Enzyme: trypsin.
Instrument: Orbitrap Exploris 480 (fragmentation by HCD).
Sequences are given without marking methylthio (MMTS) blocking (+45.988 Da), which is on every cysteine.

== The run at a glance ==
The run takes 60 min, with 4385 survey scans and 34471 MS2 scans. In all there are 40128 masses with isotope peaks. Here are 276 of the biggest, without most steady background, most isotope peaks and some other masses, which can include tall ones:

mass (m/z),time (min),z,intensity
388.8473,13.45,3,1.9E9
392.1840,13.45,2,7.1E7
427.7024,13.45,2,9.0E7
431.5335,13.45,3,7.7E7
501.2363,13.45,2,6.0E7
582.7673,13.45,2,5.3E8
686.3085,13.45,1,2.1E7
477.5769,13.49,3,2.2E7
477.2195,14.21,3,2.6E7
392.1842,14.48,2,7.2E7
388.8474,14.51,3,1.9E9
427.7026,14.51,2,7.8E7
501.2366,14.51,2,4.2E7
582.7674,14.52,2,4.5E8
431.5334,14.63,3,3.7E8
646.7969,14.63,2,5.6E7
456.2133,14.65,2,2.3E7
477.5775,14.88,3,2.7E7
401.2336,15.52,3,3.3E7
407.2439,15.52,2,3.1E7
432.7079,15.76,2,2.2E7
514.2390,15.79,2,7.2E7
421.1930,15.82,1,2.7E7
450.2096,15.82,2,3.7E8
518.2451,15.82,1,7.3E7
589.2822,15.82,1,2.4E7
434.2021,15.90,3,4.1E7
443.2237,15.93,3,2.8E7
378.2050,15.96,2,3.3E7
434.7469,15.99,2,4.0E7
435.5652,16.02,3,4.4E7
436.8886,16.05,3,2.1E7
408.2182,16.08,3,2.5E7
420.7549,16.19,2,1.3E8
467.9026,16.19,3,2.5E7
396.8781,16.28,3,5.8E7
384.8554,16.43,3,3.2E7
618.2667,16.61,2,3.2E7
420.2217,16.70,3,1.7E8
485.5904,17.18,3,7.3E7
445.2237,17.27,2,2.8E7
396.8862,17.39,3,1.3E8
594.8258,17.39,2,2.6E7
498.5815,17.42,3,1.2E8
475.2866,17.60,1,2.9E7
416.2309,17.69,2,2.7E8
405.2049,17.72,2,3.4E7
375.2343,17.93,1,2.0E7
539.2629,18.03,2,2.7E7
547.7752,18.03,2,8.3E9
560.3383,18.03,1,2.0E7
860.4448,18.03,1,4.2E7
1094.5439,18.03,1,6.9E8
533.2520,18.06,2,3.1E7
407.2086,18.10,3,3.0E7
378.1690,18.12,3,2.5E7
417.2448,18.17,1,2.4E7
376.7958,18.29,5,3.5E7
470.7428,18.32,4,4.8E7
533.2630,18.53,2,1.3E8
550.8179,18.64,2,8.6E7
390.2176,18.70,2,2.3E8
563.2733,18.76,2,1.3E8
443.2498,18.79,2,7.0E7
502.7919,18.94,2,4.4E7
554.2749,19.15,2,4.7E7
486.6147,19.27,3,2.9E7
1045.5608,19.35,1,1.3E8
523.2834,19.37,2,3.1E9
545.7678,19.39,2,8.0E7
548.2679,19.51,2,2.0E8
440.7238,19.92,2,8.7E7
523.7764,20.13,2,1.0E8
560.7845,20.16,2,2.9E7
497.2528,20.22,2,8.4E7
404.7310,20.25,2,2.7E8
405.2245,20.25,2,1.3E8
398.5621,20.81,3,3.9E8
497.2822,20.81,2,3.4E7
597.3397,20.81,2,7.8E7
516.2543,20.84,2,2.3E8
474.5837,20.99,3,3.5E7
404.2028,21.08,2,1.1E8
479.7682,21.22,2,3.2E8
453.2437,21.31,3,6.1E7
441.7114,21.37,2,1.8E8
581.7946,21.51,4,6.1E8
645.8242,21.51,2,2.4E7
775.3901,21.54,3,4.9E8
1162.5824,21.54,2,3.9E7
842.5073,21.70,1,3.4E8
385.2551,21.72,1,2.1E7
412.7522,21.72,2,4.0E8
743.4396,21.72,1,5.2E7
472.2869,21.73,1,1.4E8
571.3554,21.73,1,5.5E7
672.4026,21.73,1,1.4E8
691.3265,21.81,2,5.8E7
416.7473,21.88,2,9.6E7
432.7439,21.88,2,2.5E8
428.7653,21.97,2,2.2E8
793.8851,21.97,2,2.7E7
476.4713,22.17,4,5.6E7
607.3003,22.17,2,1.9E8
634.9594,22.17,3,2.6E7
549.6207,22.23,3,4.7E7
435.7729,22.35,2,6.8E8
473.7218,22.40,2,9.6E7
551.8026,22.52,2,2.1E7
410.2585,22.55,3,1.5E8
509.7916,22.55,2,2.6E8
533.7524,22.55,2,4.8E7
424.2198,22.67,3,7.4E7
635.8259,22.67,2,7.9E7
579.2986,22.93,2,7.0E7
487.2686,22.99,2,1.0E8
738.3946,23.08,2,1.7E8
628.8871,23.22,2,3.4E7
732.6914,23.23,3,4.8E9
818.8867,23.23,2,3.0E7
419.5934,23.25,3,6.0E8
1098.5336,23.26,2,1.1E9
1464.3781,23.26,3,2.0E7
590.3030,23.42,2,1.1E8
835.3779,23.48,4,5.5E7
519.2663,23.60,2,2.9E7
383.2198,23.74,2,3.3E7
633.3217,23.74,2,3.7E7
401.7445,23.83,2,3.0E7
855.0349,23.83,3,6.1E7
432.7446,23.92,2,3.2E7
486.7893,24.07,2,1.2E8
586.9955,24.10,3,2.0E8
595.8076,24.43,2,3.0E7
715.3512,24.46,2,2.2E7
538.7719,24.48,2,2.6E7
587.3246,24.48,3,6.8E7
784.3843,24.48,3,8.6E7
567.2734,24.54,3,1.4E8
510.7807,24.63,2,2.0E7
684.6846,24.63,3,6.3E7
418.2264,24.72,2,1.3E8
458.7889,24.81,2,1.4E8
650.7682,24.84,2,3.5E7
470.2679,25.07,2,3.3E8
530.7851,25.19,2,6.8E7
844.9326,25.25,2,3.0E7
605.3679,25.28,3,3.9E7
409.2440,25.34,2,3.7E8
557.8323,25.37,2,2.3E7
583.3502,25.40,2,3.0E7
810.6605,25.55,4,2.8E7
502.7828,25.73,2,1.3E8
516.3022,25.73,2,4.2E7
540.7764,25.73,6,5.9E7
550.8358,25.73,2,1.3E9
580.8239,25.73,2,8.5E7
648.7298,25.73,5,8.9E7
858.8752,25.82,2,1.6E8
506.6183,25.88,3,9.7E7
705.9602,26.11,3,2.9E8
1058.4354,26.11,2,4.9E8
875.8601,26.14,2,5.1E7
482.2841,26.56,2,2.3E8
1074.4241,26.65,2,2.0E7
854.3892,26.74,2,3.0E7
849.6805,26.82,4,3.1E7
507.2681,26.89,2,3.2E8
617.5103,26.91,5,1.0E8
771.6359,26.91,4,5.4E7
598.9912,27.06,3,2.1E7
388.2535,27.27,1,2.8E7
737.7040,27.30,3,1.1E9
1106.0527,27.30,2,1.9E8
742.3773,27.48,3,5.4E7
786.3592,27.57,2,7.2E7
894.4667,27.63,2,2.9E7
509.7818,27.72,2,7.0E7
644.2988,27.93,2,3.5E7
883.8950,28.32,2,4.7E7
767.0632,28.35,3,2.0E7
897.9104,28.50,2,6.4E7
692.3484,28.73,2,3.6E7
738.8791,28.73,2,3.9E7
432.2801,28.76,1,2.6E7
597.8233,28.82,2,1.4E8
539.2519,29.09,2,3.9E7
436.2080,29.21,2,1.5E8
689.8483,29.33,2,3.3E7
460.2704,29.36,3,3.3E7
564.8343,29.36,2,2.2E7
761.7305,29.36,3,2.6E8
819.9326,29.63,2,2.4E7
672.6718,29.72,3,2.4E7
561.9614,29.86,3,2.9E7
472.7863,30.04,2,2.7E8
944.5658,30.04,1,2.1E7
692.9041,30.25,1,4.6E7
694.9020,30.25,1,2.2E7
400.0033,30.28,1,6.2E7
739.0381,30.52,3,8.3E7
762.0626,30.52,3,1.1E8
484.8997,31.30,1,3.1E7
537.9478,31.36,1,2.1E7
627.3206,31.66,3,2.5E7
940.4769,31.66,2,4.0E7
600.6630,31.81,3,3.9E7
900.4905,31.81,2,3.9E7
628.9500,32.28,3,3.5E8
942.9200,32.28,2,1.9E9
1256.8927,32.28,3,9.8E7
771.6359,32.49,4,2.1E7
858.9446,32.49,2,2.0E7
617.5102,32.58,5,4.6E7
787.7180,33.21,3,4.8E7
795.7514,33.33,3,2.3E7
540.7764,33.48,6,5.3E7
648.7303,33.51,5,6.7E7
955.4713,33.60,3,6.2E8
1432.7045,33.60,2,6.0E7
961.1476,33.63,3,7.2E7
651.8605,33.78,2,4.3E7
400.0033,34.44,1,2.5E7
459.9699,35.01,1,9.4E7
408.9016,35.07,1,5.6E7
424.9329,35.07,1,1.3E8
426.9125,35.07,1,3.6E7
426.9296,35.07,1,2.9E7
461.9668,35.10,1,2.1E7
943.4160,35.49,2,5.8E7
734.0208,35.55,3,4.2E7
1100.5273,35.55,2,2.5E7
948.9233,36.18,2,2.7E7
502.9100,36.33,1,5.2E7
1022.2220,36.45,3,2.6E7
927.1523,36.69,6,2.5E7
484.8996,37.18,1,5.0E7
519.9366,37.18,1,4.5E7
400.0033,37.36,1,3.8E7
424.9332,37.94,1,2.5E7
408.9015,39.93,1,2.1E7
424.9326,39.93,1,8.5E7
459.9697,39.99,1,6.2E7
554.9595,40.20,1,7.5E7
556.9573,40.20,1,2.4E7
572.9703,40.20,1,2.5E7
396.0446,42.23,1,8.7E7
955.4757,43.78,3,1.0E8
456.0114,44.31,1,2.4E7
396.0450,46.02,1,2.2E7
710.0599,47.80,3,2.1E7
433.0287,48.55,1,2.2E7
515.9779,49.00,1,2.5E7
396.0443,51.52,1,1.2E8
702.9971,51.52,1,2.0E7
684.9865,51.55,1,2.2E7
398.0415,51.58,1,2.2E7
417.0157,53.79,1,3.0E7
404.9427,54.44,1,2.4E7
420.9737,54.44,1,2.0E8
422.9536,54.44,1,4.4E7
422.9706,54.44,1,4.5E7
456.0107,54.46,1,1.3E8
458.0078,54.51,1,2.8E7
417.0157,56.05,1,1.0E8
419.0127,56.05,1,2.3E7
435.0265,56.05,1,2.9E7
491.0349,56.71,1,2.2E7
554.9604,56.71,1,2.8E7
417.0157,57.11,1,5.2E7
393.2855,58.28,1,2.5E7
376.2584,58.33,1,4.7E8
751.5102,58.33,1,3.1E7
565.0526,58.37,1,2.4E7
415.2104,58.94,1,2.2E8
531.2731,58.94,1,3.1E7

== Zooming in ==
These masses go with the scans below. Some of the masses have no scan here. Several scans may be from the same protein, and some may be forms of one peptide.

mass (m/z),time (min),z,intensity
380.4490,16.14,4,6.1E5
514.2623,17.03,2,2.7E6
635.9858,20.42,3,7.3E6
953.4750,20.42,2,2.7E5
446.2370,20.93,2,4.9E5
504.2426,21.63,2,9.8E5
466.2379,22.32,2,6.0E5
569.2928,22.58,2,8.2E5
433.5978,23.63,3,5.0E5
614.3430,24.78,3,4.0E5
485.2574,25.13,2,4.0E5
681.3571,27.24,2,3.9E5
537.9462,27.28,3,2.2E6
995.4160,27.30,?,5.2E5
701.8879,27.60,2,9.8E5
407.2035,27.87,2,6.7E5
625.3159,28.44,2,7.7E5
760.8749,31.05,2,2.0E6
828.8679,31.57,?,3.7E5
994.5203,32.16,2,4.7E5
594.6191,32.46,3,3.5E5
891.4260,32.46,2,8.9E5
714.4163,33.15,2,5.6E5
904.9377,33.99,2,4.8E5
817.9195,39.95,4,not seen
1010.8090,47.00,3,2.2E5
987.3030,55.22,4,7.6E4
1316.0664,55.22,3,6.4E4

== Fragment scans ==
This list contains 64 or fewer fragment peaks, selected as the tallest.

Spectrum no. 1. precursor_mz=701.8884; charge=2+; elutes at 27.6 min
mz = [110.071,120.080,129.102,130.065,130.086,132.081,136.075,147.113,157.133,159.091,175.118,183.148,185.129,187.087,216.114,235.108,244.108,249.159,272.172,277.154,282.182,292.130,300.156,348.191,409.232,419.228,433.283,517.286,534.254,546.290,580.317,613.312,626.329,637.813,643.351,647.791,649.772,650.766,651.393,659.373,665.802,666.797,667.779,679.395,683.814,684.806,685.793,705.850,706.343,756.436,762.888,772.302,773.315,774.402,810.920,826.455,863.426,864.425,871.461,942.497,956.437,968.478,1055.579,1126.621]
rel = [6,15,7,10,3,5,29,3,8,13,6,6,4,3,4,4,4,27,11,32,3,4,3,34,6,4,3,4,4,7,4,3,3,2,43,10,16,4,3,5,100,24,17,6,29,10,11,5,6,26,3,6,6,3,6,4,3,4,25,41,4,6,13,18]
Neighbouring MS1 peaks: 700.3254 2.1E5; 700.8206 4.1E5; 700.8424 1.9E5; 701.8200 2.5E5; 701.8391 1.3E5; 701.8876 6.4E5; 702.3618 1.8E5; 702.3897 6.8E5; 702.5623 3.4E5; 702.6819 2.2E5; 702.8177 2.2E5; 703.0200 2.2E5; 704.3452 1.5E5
Leading candidate: LYAIADLPAATQR (secure, 99%)
Peaks accounted for: imm(Y) (136.075) | int. AI-28 (157.133) | y1 (175.118) | int. AI (185.129) | int. YA (235.108) | a2 (249.159) | b2 (277.154) | int. LPA (282.182) | int. IAD (300.156) | b3 (348.191) | int. YAIA (419.228) | y6-17 (626.329) | y6 (643.351) | y7 (756.436) | y8 (871.461) | y9 (942.497) | y10 (1055.579) | y11 (1126.621)

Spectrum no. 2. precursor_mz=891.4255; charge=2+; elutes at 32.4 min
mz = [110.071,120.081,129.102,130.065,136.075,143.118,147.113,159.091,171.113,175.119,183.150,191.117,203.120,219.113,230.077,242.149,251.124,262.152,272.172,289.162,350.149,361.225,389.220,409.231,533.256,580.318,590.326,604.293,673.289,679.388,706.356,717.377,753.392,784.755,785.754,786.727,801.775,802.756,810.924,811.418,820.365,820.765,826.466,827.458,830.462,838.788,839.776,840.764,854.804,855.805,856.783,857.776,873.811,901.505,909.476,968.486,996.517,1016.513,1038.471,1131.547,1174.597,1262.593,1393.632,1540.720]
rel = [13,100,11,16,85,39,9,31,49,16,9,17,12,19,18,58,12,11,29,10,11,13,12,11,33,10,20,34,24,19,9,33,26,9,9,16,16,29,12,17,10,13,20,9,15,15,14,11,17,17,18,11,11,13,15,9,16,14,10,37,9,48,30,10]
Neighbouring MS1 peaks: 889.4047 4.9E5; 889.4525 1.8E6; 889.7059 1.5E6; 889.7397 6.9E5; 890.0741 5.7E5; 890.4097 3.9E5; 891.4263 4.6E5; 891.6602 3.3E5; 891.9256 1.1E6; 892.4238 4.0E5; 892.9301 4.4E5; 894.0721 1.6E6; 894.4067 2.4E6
Leading candidate: AVAFMMDDALLAGEEAK (secure, 99%)
Peaks accounted for: imm(F) (120.081) | y1-18 (129.102) | a2 (143.118) | y1 (147.113) | b2 (171.113) | int. AF-28 (191.117) | int. AF (219.113) | b3 (242.149) | a4 (361.225) | b4 (389.220) | y5 (533.256) | y6 (604.293) | y7 (717.377) | y8 (830.462) | y9 (901.505) | y11 (1131.547) | y12 (1262.593) | y13 (1393.632)

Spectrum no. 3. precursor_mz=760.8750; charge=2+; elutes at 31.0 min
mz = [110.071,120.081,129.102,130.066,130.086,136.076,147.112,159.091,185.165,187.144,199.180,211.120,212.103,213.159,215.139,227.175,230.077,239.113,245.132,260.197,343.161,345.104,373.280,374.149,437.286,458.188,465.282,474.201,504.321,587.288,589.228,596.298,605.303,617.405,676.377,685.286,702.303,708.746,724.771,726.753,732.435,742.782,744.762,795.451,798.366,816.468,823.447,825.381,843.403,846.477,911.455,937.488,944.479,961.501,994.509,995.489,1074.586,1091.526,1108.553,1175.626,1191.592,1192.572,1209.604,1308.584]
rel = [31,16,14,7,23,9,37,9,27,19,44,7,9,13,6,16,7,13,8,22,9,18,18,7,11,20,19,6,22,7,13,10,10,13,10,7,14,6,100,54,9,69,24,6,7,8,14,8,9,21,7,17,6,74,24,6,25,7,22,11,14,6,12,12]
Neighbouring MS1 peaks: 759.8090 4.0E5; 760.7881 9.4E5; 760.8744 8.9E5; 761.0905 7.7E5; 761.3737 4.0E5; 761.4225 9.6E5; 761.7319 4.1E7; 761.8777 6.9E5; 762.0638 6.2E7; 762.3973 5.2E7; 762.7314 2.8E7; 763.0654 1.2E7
Leading candidate: LVSSSGFGDALISHM (uncertain, 60%)
Peaks accounted for: imm(H) (110.071) | imm(F) (120.081) | a2 (185.165) | b2 (213.159) | y3 (374.149) | y8-18 (825.381) | y8 (843.403) | y13 (1308.584)
Likely also present: IITHPNFNGNTLDNDIMLIK, 3+, precursor 761.73. Ions: y1 (147.112) | b2 (227.175) | y2 (260.197) | y3 (373.280) | b4 (465.282) | y4 (504.321) | y5 (617.405) | b6 (676.377) | y6 (732.435) | b7 (823.447) | y7 (846.477) | b8 (937.488) | y8 (961.501) | b9 (994.509) | y9 (1074.586) | b10 (1108.553) | b11 (1209.604)

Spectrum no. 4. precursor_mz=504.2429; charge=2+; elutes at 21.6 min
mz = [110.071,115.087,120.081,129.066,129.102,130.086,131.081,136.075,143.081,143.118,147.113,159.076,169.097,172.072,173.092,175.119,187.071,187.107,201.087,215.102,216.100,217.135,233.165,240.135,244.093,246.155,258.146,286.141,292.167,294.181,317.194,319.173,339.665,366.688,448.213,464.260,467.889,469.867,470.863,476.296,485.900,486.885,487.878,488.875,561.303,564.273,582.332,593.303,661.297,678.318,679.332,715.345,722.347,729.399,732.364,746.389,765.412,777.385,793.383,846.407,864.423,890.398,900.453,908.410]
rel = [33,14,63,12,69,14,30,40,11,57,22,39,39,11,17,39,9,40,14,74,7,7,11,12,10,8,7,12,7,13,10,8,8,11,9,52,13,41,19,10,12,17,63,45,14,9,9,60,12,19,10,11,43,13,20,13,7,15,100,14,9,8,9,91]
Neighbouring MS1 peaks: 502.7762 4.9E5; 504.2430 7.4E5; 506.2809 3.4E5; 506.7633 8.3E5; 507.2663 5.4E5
Leading candidate: VDAEEFAAR (secure, 99%)
Peaks accounted for: imm(F) (120.081) | y1 (175.119) | a2 (187.107) | b2 (215.102) | y2 (246.155) | a3 (258.146) | b3 (286.141) | y3 (317.194) | y4 (464.260) | y5 (593.303) | y6 (722.347) | y7 (793.383) | y8-18 (890.398) | y8 (908.410)

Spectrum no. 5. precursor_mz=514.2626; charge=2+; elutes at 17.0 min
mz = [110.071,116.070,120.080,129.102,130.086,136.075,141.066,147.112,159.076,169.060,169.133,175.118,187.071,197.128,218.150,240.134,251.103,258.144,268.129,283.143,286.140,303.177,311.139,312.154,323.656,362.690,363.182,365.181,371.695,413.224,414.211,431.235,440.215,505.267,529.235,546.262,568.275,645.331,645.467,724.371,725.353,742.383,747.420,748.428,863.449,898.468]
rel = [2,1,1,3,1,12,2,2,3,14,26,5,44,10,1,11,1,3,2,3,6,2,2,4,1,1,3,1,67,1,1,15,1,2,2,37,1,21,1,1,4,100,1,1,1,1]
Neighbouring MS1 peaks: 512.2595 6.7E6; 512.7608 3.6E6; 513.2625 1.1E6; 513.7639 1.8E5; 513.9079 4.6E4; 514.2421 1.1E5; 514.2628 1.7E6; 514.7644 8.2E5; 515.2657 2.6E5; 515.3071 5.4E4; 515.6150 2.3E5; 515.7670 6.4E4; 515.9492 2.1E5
Leading candidate: EGVPVDQQR (secure, 99%)
Peaks accounted for: a2 (159.076) | b2-18 (169.060) | int. VP-28 (169.133) | y1 (175.118) | b2 (187.071) | int. VP (197.128) | a3 (258.144) | b3-18 (268.129) | b3 (286.140) | y2 (303.177) | int. PVD (312.154) | y6-18^2+ (362.690) | y6-17^2+ (363.182) | b4-18 (365.181) | y6^2+ (371.695) | y3-18 (413.224) | y3-17 (414.211) | y3 (431.235) | int. PVDQ (440.215) | y4-17 (529.235) | y4 (546.262) | int. PVDQQ (568.275) | y5 (645.331) | y6-18 (724.371) | y6 (742.383) | y8 (898.468)

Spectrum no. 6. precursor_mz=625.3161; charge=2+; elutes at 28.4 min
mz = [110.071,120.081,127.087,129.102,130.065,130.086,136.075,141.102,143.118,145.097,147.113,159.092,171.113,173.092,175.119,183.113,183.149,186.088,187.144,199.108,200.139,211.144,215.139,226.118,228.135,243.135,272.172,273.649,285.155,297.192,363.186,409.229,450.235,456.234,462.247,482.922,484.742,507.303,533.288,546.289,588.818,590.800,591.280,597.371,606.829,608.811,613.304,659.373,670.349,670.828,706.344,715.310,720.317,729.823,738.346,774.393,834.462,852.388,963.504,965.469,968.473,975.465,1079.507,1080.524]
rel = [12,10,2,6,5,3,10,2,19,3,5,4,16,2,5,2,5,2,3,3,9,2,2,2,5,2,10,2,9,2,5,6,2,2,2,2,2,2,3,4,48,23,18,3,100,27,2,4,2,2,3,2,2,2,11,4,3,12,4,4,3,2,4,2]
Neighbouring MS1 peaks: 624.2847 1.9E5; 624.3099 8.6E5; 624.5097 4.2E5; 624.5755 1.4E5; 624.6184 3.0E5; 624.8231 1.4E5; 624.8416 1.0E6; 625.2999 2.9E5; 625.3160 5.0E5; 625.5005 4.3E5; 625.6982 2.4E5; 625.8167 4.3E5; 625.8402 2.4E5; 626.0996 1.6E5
Leading candidate: no peptide assigned

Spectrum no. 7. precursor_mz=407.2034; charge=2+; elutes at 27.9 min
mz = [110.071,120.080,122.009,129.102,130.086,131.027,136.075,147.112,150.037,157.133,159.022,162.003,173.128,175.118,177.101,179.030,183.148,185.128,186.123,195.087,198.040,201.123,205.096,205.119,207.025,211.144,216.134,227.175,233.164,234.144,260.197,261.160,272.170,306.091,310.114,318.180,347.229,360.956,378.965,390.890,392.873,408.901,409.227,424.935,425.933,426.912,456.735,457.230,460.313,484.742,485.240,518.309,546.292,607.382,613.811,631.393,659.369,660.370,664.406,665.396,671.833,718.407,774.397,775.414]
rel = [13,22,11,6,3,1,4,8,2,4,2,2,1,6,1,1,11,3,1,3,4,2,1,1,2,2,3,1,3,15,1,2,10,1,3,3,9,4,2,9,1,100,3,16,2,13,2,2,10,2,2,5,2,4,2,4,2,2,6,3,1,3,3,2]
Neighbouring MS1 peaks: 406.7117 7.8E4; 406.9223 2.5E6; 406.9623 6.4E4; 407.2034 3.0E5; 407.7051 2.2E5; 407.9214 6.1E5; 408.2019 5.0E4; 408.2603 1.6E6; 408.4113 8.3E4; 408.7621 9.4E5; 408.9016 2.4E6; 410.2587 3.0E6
Leading candidate: CGFLLSK (secure, 99%)
Peaks accounted for: imm(F) (120.080) | a1 (122.009) | y1-18 (129.102) | y1-17 (130.086) | y1 (147.112) | a2 (179.030) | b2 (207.025) | y2-18 (216.134) | y2 (234.144) | int. GFL (318.180) | y3 (347.229) | y4 (460.313) | y5 (607.382) | y6 (664.406)

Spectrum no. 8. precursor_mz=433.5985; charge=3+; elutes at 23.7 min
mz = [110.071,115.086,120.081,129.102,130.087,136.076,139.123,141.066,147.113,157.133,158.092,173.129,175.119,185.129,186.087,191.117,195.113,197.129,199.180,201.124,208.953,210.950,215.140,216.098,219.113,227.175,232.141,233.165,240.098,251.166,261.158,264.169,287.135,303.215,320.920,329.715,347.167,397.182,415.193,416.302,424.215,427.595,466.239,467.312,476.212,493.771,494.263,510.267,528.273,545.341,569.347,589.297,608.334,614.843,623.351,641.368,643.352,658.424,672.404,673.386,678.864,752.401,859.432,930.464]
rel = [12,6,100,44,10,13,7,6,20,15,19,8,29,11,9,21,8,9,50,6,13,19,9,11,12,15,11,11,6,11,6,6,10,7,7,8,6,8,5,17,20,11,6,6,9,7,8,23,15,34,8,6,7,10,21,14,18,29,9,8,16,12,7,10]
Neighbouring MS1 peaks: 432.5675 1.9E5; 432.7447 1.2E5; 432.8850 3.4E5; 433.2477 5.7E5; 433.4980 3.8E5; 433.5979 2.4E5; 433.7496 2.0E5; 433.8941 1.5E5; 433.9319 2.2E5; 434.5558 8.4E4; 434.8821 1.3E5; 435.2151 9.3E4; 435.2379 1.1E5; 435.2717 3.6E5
Leading candidate: LELERLELKR (probable, 95%)
Peaks accounted for: y1-17 (158.092) | y1 (175.119) | a2 (215.140) | y4-18^2+ (264.169) | y2 (303.215) | y5^2+ (329.715) | y3 (416.302) | precursor-18^3+ (427.595) | y4 (545.341) | b5-18 (623.351) | b5 (641.368) | y5 (658.424)

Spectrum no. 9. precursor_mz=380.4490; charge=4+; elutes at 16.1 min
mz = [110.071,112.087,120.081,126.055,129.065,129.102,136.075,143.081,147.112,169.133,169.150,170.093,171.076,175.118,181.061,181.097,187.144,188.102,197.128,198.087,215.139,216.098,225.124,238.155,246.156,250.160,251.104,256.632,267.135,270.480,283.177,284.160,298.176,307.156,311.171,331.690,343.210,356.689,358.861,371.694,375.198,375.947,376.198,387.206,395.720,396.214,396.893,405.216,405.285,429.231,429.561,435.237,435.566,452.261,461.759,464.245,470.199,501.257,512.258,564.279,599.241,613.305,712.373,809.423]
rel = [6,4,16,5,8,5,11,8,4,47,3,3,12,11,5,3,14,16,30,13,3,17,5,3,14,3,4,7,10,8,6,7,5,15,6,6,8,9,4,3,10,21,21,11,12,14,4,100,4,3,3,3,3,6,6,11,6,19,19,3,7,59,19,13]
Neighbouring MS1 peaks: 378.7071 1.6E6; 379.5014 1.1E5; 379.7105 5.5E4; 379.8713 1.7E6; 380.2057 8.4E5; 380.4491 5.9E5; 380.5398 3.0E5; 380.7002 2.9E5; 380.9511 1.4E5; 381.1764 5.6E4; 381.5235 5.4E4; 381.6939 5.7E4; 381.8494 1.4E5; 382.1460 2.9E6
Leading candidate: QSDREIQYRPAR (secure, 99%)
Peaks accounted for: imm(R-17) (112.087) | imm(Y) (136.075) | y1 (175.118) | a2 (188.102) | b2-18 (198.087) | b2 (216.098) | y2 (246.156) | y4^2+ (250.160) | y5^2+ (331.690) | y3 (343.210) | precursor-18^4+ (375.947) | precursor-17^4+ (376.198) | y6-17^2+ (387.206) | y6^2+ (395.720) | y9^3+ (396.893) | int. IQY (405.216) | y10^3+ (435.237) | y7^2+ (452.261) | y11^3+ (464.245) | b4-17 (470.199) | b5-17 (599.241)
Likely also present: NTIPVTHEAR, 3+, precursor 379.87. Ions: y3 (375.198) | y4 (512.258) | y5 (613.305) | y6 (712.373) | y7 (809.423)

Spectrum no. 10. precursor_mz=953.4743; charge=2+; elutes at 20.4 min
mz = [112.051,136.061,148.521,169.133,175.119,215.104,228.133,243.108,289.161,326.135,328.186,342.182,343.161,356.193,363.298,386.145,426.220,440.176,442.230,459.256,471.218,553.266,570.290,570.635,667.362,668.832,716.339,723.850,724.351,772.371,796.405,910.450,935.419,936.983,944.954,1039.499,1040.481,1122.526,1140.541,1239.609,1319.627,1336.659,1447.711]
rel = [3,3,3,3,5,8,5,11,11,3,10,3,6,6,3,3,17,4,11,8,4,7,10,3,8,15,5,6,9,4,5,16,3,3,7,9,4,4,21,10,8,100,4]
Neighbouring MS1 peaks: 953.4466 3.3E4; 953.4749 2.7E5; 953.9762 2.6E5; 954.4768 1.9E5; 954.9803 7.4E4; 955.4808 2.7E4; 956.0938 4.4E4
Leading candidate: VDLNQPVTENEQIHNR (secure, 99%)
Peaks accounted for: y1 (175.119) | b2 (215.104) | int. LN (228.133) | int. NQ (243.108) | y2 (289.161) | b3 (328.186) | int. DLN (343.161) | int. LNQ (356.193) | y3 (426.220) | b4 (442.230) | int. DLNQ (471.218) | b5-17 (553.266) | b5 (570.290) | y5 (667.362) | y11^2+ (668.832) | y12-18^2+ (723.850) | y12-17^2+ (724.351) | y6 (796.405) | y7 (910.450) | precursor-17^2+ (944.954) | y8 (1039.499) | y9-18 (1122.526) | y9 (1140.541) | y11-17 (1319.627) | y11 (1336.659) | y12-17 (1447.711)

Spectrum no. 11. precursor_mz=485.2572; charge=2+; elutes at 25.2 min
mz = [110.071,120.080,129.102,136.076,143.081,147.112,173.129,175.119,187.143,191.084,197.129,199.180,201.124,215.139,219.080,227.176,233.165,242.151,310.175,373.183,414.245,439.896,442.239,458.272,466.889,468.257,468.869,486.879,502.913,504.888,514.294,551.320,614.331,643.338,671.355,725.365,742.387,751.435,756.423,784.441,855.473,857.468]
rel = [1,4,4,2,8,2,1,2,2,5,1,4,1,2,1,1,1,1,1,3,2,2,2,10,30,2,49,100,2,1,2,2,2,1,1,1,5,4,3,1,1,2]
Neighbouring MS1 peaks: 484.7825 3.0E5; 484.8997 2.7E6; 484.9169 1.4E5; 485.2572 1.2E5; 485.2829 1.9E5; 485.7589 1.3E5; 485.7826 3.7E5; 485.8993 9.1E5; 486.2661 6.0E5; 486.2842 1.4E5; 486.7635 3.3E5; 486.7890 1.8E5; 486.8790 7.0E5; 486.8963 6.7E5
Leading candidate: SMSLLQYK (probable, 90%)
Peaks accounted for: y1-18 (129.102) | imm(Y) (136.076) | y1 (147.112) | a2 (191.084) | b2 (219.080) | y2 (310.175) | y4 (551.320) | y6 (751.435)

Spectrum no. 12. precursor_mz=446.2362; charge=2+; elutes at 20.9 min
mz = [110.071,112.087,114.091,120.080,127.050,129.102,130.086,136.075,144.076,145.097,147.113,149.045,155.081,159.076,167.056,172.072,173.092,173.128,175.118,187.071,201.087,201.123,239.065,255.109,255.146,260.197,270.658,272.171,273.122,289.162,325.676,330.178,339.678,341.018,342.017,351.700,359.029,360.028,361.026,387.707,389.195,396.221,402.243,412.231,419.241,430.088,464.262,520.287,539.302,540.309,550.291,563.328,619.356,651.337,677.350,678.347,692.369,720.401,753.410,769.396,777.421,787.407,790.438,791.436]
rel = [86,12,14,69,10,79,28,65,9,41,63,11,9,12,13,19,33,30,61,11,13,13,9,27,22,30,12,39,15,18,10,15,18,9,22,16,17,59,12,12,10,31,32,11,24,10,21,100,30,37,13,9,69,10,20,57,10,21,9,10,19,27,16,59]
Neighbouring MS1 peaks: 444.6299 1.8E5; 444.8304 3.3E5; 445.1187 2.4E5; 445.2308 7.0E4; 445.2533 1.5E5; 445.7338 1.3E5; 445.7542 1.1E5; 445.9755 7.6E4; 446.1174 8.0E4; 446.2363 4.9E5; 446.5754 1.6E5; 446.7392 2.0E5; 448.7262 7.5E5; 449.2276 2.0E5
Leading candidate: NGTVTFPR (secure, 99%)
Peaks accounted for: imm(R-17) (112.087) | imm(F) (120.080) | a2 (144.076) | b2 (172.072) | y1 (175.118) | b3-18 (255.109) | y2-17 (255.146) | y2 (272.171) | b3 (273.122) | y6-18^2+ (351.700) | y3 (419.241) | y4 (520.287) | y5 (619.356) | y6 (720.401) | y7 (777.421)

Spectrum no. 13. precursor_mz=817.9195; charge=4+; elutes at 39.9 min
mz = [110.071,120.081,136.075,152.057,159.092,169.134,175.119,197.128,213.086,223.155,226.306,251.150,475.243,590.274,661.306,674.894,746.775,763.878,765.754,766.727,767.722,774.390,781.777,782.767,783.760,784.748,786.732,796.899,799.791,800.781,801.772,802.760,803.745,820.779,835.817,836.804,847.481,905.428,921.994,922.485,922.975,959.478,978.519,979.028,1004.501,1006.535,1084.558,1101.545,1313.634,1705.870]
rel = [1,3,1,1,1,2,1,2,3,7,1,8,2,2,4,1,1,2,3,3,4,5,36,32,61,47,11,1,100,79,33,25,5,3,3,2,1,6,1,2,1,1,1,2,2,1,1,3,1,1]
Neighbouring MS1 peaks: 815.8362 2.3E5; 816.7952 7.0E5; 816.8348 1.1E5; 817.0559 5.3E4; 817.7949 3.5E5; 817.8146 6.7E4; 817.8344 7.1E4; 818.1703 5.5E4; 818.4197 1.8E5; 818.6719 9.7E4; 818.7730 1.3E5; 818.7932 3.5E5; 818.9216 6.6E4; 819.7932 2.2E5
Leading candidate: HIPGVNFAGLIHPGLIGCLPDPVMLADWNR (probable, 90%)
Peaks accounted for: imm(H) (110.071) | imm(F) (120.081) | imm(W) (159.092) | y1 (175.119) | a2 (223.155) | b2 (251.150) | y3 (475.243) | y4 (590.274) | y5 (661.306) | y6 (774.390) | b17^2+ (847.481) | y7 (905.428) | b18^2+ (921.994) | b19^2+ (978.519) | b19^2+ 13C (979.028) | y8 (1004.501) | b10 (1006.535) | b21^2+ (1084.558) | y9 (1101.545) | y11 (1313.634)

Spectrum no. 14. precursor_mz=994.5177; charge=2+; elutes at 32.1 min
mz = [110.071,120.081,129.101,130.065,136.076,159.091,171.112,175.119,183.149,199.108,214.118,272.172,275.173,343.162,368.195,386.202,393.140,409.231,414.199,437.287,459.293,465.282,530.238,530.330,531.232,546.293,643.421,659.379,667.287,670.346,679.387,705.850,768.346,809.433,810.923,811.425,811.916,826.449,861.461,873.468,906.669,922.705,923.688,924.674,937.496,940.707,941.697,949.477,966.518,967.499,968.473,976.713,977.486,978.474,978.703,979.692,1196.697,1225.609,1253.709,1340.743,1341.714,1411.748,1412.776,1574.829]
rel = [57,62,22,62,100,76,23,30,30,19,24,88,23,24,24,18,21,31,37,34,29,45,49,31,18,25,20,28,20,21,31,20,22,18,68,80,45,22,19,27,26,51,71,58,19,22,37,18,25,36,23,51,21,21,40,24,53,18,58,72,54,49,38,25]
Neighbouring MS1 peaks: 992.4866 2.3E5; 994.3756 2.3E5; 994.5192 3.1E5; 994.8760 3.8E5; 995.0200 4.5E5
Leading candidate: GGVEAYASGPLIDDIAAIQK (secure, 99%)
Peaks accounted for: y1-18 (129.101) | imm(Y) (136.076) | b3 (214.118) | y2 (275.173) | b4 (343.162) | a5 (386.202) | b5 (414.199) | y4 (459.293) | y5 (530.330) | y6 (643.421) | y8 (873.468) | y18^2+ (937.496) | y11 (1196.697) | y12 (1253.709) | y13 (1340.743) | y15 (1574.829)

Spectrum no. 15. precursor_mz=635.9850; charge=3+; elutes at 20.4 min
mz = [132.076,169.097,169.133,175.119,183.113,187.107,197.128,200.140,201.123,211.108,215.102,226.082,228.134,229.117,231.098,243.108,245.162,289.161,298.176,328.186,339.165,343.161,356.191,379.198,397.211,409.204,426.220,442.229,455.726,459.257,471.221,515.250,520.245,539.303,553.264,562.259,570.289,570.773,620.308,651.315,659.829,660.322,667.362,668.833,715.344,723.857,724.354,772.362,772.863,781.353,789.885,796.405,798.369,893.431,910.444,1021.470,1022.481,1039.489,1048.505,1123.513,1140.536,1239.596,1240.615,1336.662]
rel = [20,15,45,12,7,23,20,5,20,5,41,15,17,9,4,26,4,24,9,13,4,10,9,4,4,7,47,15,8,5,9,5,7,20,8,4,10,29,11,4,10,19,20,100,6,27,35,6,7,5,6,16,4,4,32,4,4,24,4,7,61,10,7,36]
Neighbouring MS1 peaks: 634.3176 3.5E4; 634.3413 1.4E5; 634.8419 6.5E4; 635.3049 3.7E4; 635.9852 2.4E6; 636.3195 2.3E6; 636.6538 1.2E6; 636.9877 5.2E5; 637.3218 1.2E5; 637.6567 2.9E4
Same neutral mass as scan 10, at another charge and at about the same time. Shared peaks include that scan's y3, y5, y6, y7, y8, y9, y11 and y11^2+.
Leading candidate: VDLNQPVTENEQIHNR (secure, 99%)
Peaks accounted for: int. PV-28 (169.133) | y1 (175.119) | int. VT-18 (183.113) | a2 (187.107) | int. PV (197.128) | int. LN-28 (200.140) | int. VT (201.123) | b2 (215.102) | int. LN (228.134) | int. DL (229.117) | int. TE (231.098) | int. NQ (243.108) | y2 (289.161) | int. PVT (298.176) | b3 (328.186) | int. DLN (343.161) | int. LNQ (356.191) | y3 (426.220) | b4 (442.229) | y7^2+ (455.726) | int. DLNQ (471.221) | y8^2+ (520.245) | y4 (539.303) | b5-17 (553.264) | y9-17^2+ (562.259) | b5 (570.289) | y9^2+ (570.773) | y10^2+ (620.308) | y11-18^2+ (659.829) | y11-17^2+ (660.322) | y5 (667.362) | y11^2+ (668.833) | y12-18^2+ (723.857) | y12-17^2+ (724.354) | y13^2+ (789.885) | y6 (796.405) | y7 (910.444) | y8-18 (1021.470) | y8-18 13C (1022.481) | y8 (1039.489) | y9-17 (1123.513) | y9 (1140.536) | y11 (1336.662)

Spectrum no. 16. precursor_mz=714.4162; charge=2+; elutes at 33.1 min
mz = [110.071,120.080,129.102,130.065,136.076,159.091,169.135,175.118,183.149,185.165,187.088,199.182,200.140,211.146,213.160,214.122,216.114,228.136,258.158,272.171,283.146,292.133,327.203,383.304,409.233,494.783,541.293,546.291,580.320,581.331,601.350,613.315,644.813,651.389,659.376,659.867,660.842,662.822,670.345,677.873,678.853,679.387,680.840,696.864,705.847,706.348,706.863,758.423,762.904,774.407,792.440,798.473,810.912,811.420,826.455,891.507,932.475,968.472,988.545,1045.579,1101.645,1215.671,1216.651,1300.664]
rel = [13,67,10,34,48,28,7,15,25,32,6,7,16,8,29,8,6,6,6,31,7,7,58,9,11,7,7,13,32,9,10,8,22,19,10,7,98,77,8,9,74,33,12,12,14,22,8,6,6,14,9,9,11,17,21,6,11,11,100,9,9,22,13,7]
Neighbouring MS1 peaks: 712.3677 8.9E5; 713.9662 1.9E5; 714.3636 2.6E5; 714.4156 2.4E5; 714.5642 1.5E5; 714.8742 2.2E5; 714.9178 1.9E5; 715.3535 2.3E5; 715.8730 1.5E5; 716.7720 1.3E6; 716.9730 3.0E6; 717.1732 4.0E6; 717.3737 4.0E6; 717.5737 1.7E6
Leading candidate: IVNLPVEEFIVR (secure, 99%)
Peaks accounted for: imm(F) (120.080) | y1 (175.118) | a2 (185.165) | b2 (213.160) | b3 (327.203) | y8^2+ (494.783) | y6-18 (774.407) | y6 (792.440) | y7 (891.507) | y8 (988.545) | y9 (1101.645) | y10 (1215.671)

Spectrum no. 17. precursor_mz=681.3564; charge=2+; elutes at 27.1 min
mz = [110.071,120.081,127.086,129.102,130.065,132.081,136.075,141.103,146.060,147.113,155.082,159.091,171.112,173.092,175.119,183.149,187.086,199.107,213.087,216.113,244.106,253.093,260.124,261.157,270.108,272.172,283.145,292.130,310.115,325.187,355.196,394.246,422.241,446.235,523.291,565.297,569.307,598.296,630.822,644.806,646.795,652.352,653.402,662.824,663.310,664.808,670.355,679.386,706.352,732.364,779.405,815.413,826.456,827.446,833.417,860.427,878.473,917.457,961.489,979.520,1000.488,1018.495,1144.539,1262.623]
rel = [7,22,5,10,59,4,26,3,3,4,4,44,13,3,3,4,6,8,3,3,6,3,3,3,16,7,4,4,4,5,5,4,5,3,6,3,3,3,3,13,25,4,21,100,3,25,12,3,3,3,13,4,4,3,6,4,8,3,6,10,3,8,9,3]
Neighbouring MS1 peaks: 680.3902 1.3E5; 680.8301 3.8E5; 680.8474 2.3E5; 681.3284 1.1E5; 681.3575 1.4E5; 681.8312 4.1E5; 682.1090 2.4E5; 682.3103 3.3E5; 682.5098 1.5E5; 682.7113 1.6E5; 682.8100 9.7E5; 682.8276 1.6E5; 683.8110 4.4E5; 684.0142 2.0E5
Leading candidate: GPDLTVVSFGGANK (probable, 95%)
Peaks accounted for: imm(F) (120.081) | a2 (127.086) | y1-18 (129.102) | y1 (147.113) | b2 (155.082) | y2 (261.157) | b3 (270.108) | y5 (446.235) | b6-18 (565.297) | y7-17 (663.310) | y8 (779.405) | y9 (878.473) | y10 (979.520)

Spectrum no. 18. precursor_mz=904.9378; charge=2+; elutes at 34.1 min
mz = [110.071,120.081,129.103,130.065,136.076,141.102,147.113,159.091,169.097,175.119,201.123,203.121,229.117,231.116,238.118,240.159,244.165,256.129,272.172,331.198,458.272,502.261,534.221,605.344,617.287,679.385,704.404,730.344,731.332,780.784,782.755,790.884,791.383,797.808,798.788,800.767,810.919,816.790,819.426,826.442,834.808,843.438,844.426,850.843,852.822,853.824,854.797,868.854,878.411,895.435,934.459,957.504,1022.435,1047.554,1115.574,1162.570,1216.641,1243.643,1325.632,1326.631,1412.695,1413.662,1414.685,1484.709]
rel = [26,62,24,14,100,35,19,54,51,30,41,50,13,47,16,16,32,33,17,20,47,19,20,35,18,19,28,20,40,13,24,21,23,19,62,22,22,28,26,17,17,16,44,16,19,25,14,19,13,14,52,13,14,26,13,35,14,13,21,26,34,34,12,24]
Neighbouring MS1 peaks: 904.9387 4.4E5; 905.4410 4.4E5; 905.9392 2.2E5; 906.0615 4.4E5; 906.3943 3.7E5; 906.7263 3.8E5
Leading candidate: DLPASYDLDDVFPSVR (secure, 99%)
Peaks accounted for: imm(F) (120.081) | imm(Y) (136.076) | y1 (175.119) | a2 (201.123) | b2 (229.117) | int. PAS-18 (238.118) | int. PAS (256.129) | y4 (458.272) | int. PASYD (534.221) | y5 (605.344) | y6 (704.404) | y14^2+ (790.884) | y14^2+ 13C (791.383) | y7 (819.426) | y8 (934.459) | y9 (1047.554) | y10 (1162.570) | y11 (1325.632) | y11 13C (1326.631)

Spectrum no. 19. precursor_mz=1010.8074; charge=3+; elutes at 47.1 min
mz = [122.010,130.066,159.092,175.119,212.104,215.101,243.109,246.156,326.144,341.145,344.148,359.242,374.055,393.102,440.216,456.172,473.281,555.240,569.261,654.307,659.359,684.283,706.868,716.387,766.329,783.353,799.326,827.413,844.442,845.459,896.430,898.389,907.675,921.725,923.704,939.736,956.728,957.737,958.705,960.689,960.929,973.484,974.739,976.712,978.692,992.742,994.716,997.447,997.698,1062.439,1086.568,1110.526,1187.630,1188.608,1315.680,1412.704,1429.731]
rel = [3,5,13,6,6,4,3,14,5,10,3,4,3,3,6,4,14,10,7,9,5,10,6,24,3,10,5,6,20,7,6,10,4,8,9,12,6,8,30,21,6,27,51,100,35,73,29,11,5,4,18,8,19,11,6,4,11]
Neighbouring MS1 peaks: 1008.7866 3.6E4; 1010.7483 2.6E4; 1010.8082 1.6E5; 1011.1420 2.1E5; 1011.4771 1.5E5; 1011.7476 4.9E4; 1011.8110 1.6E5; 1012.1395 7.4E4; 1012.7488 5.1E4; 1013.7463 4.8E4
Leading candidate: VDPNEVEDVIWGCVNQTLEQGWNIAR (secure, 99%)
Peaks accounted for: imm(W) (159.092) | y1 (175.119) | b2 (215.101) | y2 (246.156) | int. PNE (341.145) | int. VED (344.148) | y3 (359.242) | int. WGC (393.102) | int. PNEV (440.216) | int. DPNE (456.172) | y4 (473.281) | b5 (555.240) | int. PNEVE (569.261) | b6 (654.307) | y5 (659.359) | int. PNEVED (684.283) | y6 (716.387) | b7-17 (766.329) | b7 (783.353) | y7-17 (827.413) | y7 (844.442) | b8 (898.389) | y16^2+ (960.929) | y8 (973.484) | b9 (997.447) | y9 (1086.568) | b10 (1110.526) | y10 (1187.630) | y11 (1315.680) | y12-17 (1412.704) | y12 (1429.731)

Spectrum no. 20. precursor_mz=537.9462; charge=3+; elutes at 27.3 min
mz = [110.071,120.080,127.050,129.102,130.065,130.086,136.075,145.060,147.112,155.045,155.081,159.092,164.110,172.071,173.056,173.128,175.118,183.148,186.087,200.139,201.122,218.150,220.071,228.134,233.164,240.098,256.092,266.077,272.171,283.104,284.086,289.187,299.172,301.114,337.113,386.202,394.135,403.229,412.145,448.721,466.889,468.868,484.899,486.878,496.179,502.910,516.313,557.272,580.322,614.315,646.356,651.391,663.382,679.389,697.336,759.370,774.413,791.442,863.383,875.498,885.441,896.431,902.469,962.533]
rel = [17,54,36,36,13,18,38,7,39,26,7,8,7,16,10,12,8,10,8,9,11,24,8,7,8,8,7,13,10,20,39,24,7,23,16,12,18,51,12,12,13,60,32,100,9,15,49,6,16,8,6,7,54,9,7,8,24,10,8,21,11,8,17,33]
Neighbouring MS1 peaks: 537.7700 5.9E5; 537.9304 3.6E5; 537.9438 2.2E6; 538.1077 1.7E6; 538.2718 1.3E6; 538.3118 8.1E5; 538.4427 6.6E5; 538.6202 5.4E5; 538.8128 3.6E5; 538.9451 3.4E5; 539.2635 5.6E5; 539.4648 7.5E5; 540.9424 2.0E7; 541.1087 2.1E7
Leading candidate: DGVLFALHDNNLQR (probable, 90%)
Peaks accounted for: imm(H) (110.071) | imm(F) (120.080) | a2 (145.060) | b2-18 (155.045) | b2 (173.056) | y1 (175.118) | y7^2+ (448.721) | y10^2+ (614.315) | y6 (759.370) | y7 (896.431)

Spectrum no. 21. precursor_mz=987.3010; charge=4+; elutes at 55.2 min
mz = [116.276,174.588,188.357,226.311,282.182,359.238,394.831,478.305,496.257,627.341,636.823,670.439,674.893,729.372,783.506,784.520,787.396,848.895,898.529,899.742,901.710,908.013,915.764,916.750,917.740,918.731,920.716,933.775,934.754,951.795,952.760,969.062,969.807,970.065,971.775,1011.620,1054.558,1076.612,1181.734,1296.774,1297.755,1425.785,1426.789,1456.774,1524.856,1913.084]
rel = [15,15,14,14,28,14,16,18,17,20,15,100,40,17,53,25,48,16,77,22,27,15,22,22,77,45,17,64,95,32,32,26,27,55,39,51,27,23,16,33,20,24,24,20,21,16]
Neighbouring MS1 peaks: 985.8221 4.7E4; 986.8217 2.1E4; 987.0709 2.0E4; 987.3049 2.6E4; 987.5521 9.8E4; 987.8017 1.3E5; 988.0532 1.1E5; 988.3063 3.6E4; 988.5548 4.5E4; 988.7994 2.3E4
Leading candidate: LAPFGATEPGISSVELLLPLAMTLVEDGLLDLPTLLAR (probable, 90%)
Peaks accounted for: b3 (282.182) | y3 (359.238) | y7 (783.506) | b8 (787.396) | y8 (898.529) | y9 (1011.620) | b11 (1054.558) | y11 (1181.734) | y12 (1296.774) | y13 (1425.785) | y13 13C (1426.789) | y14 (1524.856)

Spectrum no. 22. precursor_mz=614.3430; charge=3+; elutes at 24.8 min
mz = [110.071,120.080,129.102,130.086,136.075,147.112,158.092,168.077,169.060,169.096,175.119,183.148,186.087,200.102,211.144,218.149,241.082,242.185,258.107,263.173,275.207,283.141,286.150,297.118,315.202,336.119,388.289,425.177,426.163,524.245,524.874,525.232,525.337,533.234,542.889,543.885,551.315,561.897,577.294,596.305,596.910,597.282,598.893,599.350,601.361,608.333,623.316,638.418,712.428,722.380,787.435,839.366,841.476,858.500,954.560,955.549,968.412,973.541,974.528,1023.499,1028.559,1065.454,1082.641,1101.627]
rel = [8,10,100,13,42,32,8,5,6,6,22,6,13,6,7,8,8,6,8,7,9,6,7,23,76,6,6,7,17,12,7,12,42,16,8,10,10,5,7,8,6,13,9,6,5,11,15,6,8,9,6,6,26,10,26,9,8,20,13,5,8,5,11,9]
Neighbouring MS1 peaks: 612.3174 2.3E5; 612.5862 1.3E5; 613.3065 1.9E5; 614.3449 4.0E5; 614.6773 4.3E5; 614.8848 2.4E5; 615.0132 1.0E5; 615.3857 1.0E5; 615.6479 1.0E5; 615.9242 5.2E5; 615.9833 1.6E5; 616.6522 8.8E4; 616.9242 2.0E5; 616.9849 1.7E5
Leading candidate: QGQEVVVKDGYIPLPAK (secure, 99%)
Peaks accounted for: y1-18 (129.102) | y1-17 (130.086) | imm(Y) (136.075) | y1 (147.112) | a2 (158.092) | b2-18 (168.077) | b2-17 (169.060) | int. PA (169.096) | int. IP-28 (183.148) | b2 (186.087) | int. IP (211.144) | y2 (218.149) | int. QE (258.107) | y5^2+ (263.173) | a3 (286.150) | b3-17 (297.118) | y3 (315.202) | int. DGY (336.119) | b4-18 (425.177) | b4-17 (426.163) | b5-18 (524.245) | b5-17 (525.232) | y5 (525.337) | y10^2+ (551.315) | precursor-18^3+ (608.333) | b6-18 (623.316) | y6 (638.418) | b7-18 (722.380) | y8-17 (841.476) | y8 (858.500) | y9 (973.541) | b10-17 (1023.499) | y10 (1101.627)

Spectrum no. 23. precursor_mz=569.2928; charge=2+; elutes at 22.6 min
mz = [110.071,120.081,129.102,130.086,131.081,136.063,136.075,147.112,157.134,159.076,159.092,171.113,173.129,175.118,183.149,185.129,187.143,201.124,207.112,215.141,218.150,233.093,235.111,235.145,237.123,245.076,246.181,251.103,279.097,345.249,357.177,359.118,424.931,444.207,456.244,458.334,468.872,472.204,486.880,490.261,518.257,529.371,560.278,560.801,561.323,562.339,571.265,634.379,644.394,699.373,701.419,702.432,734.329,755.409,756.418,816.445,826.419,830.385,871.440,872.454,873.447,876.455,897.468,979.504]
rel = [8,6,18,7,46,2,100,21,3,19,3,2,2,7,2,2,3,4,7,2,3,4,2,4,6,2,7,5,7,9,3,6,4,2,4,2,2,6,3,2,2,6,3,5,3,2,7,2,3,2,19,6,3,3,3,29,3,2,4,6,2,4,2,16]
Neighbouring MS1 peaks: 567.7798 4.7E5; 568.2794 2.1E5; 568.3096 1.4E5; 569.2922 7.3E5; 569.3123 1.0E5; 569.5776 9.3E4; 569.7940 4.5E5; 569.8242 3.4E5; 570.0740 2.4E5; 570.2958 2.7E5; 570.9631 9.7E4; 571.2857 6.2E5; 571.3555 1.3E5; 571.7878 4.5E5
Leading candidate: SAYDGDAIVVK (secure, 99%)
Peaks accounted for: y1-18 (129.102) | y1-17 (130.086) | a2 (131.081) | imm(Y) (136.075) | y1 (147.112) | int. AI-28 (157.134) | b2 (159.076) | int. AI (185.129) | y2 (246.181) | int. YD-28 (251.103) | int. YD (279.097) | y3 (345.249) | int. GDAI (357.177) | int. DGDA (359.118) | y4 (458.334) | y9^2+ (490.261) | y5 (529.371) | y6 (644.394) | y7 (701.419) | y8 (816.445) | y9 (979.504)

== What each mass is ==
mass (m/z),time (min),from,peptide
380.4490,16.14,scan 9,QSDREIQYRPAR
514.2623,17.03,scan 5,EGVPVDQQR
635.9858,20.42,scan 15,VDLNQPVTENEQIHNR
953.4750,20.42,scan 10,VDLNQPVTENEQIHNR
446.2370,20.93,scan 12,NGTVTFPR
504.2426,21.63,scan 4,VDAEEFAAR
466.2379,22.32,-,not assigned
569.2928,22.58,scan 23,SAYDGDAIVVK
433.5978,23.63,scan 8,LELERLELKR
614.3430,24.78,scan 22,QGQEVVVKDGYIPLPAK
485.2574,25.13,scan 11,SMSLLQYK
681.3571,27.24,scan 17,GPDLTVVSFGGANK
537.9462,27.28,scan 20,DGVLFALHDNNLQR
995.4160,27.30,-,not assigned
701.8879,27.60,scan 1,LYAIADLPAATQR
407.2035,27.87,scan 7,CGFLLSK
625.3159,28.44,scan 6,not assigned
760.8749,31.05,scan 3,LVSSSGFGDALISHM (uncertain)
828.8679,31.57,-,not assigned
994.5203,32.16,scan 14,GGVEAYASGPLIDDIAAIQK
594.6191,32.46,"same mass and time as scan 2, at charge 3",AVAFMMDDALLAGEEAK
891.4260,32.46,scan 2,AVAFMMDDALLAGEEAK
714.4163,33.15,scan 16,IVNLPVEEFIVR
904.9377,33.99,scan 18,DLPASYDLDDVFPSVR
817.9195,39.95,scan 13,HIPGVNFAGLIHPGLIGCLPDPVMLADWNR
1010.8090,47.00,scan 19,VDPNEVEDVIWGCVNQTLEQGWNIAR
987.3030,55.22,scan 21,LAPFGATEPGISSVELLLPLAMTLVEDGLLDLPTLLAR
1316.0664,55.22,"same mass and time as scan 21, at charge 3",LAPFGATEPGISSVELLLPLAMTLVEDGLLDLPTLLAR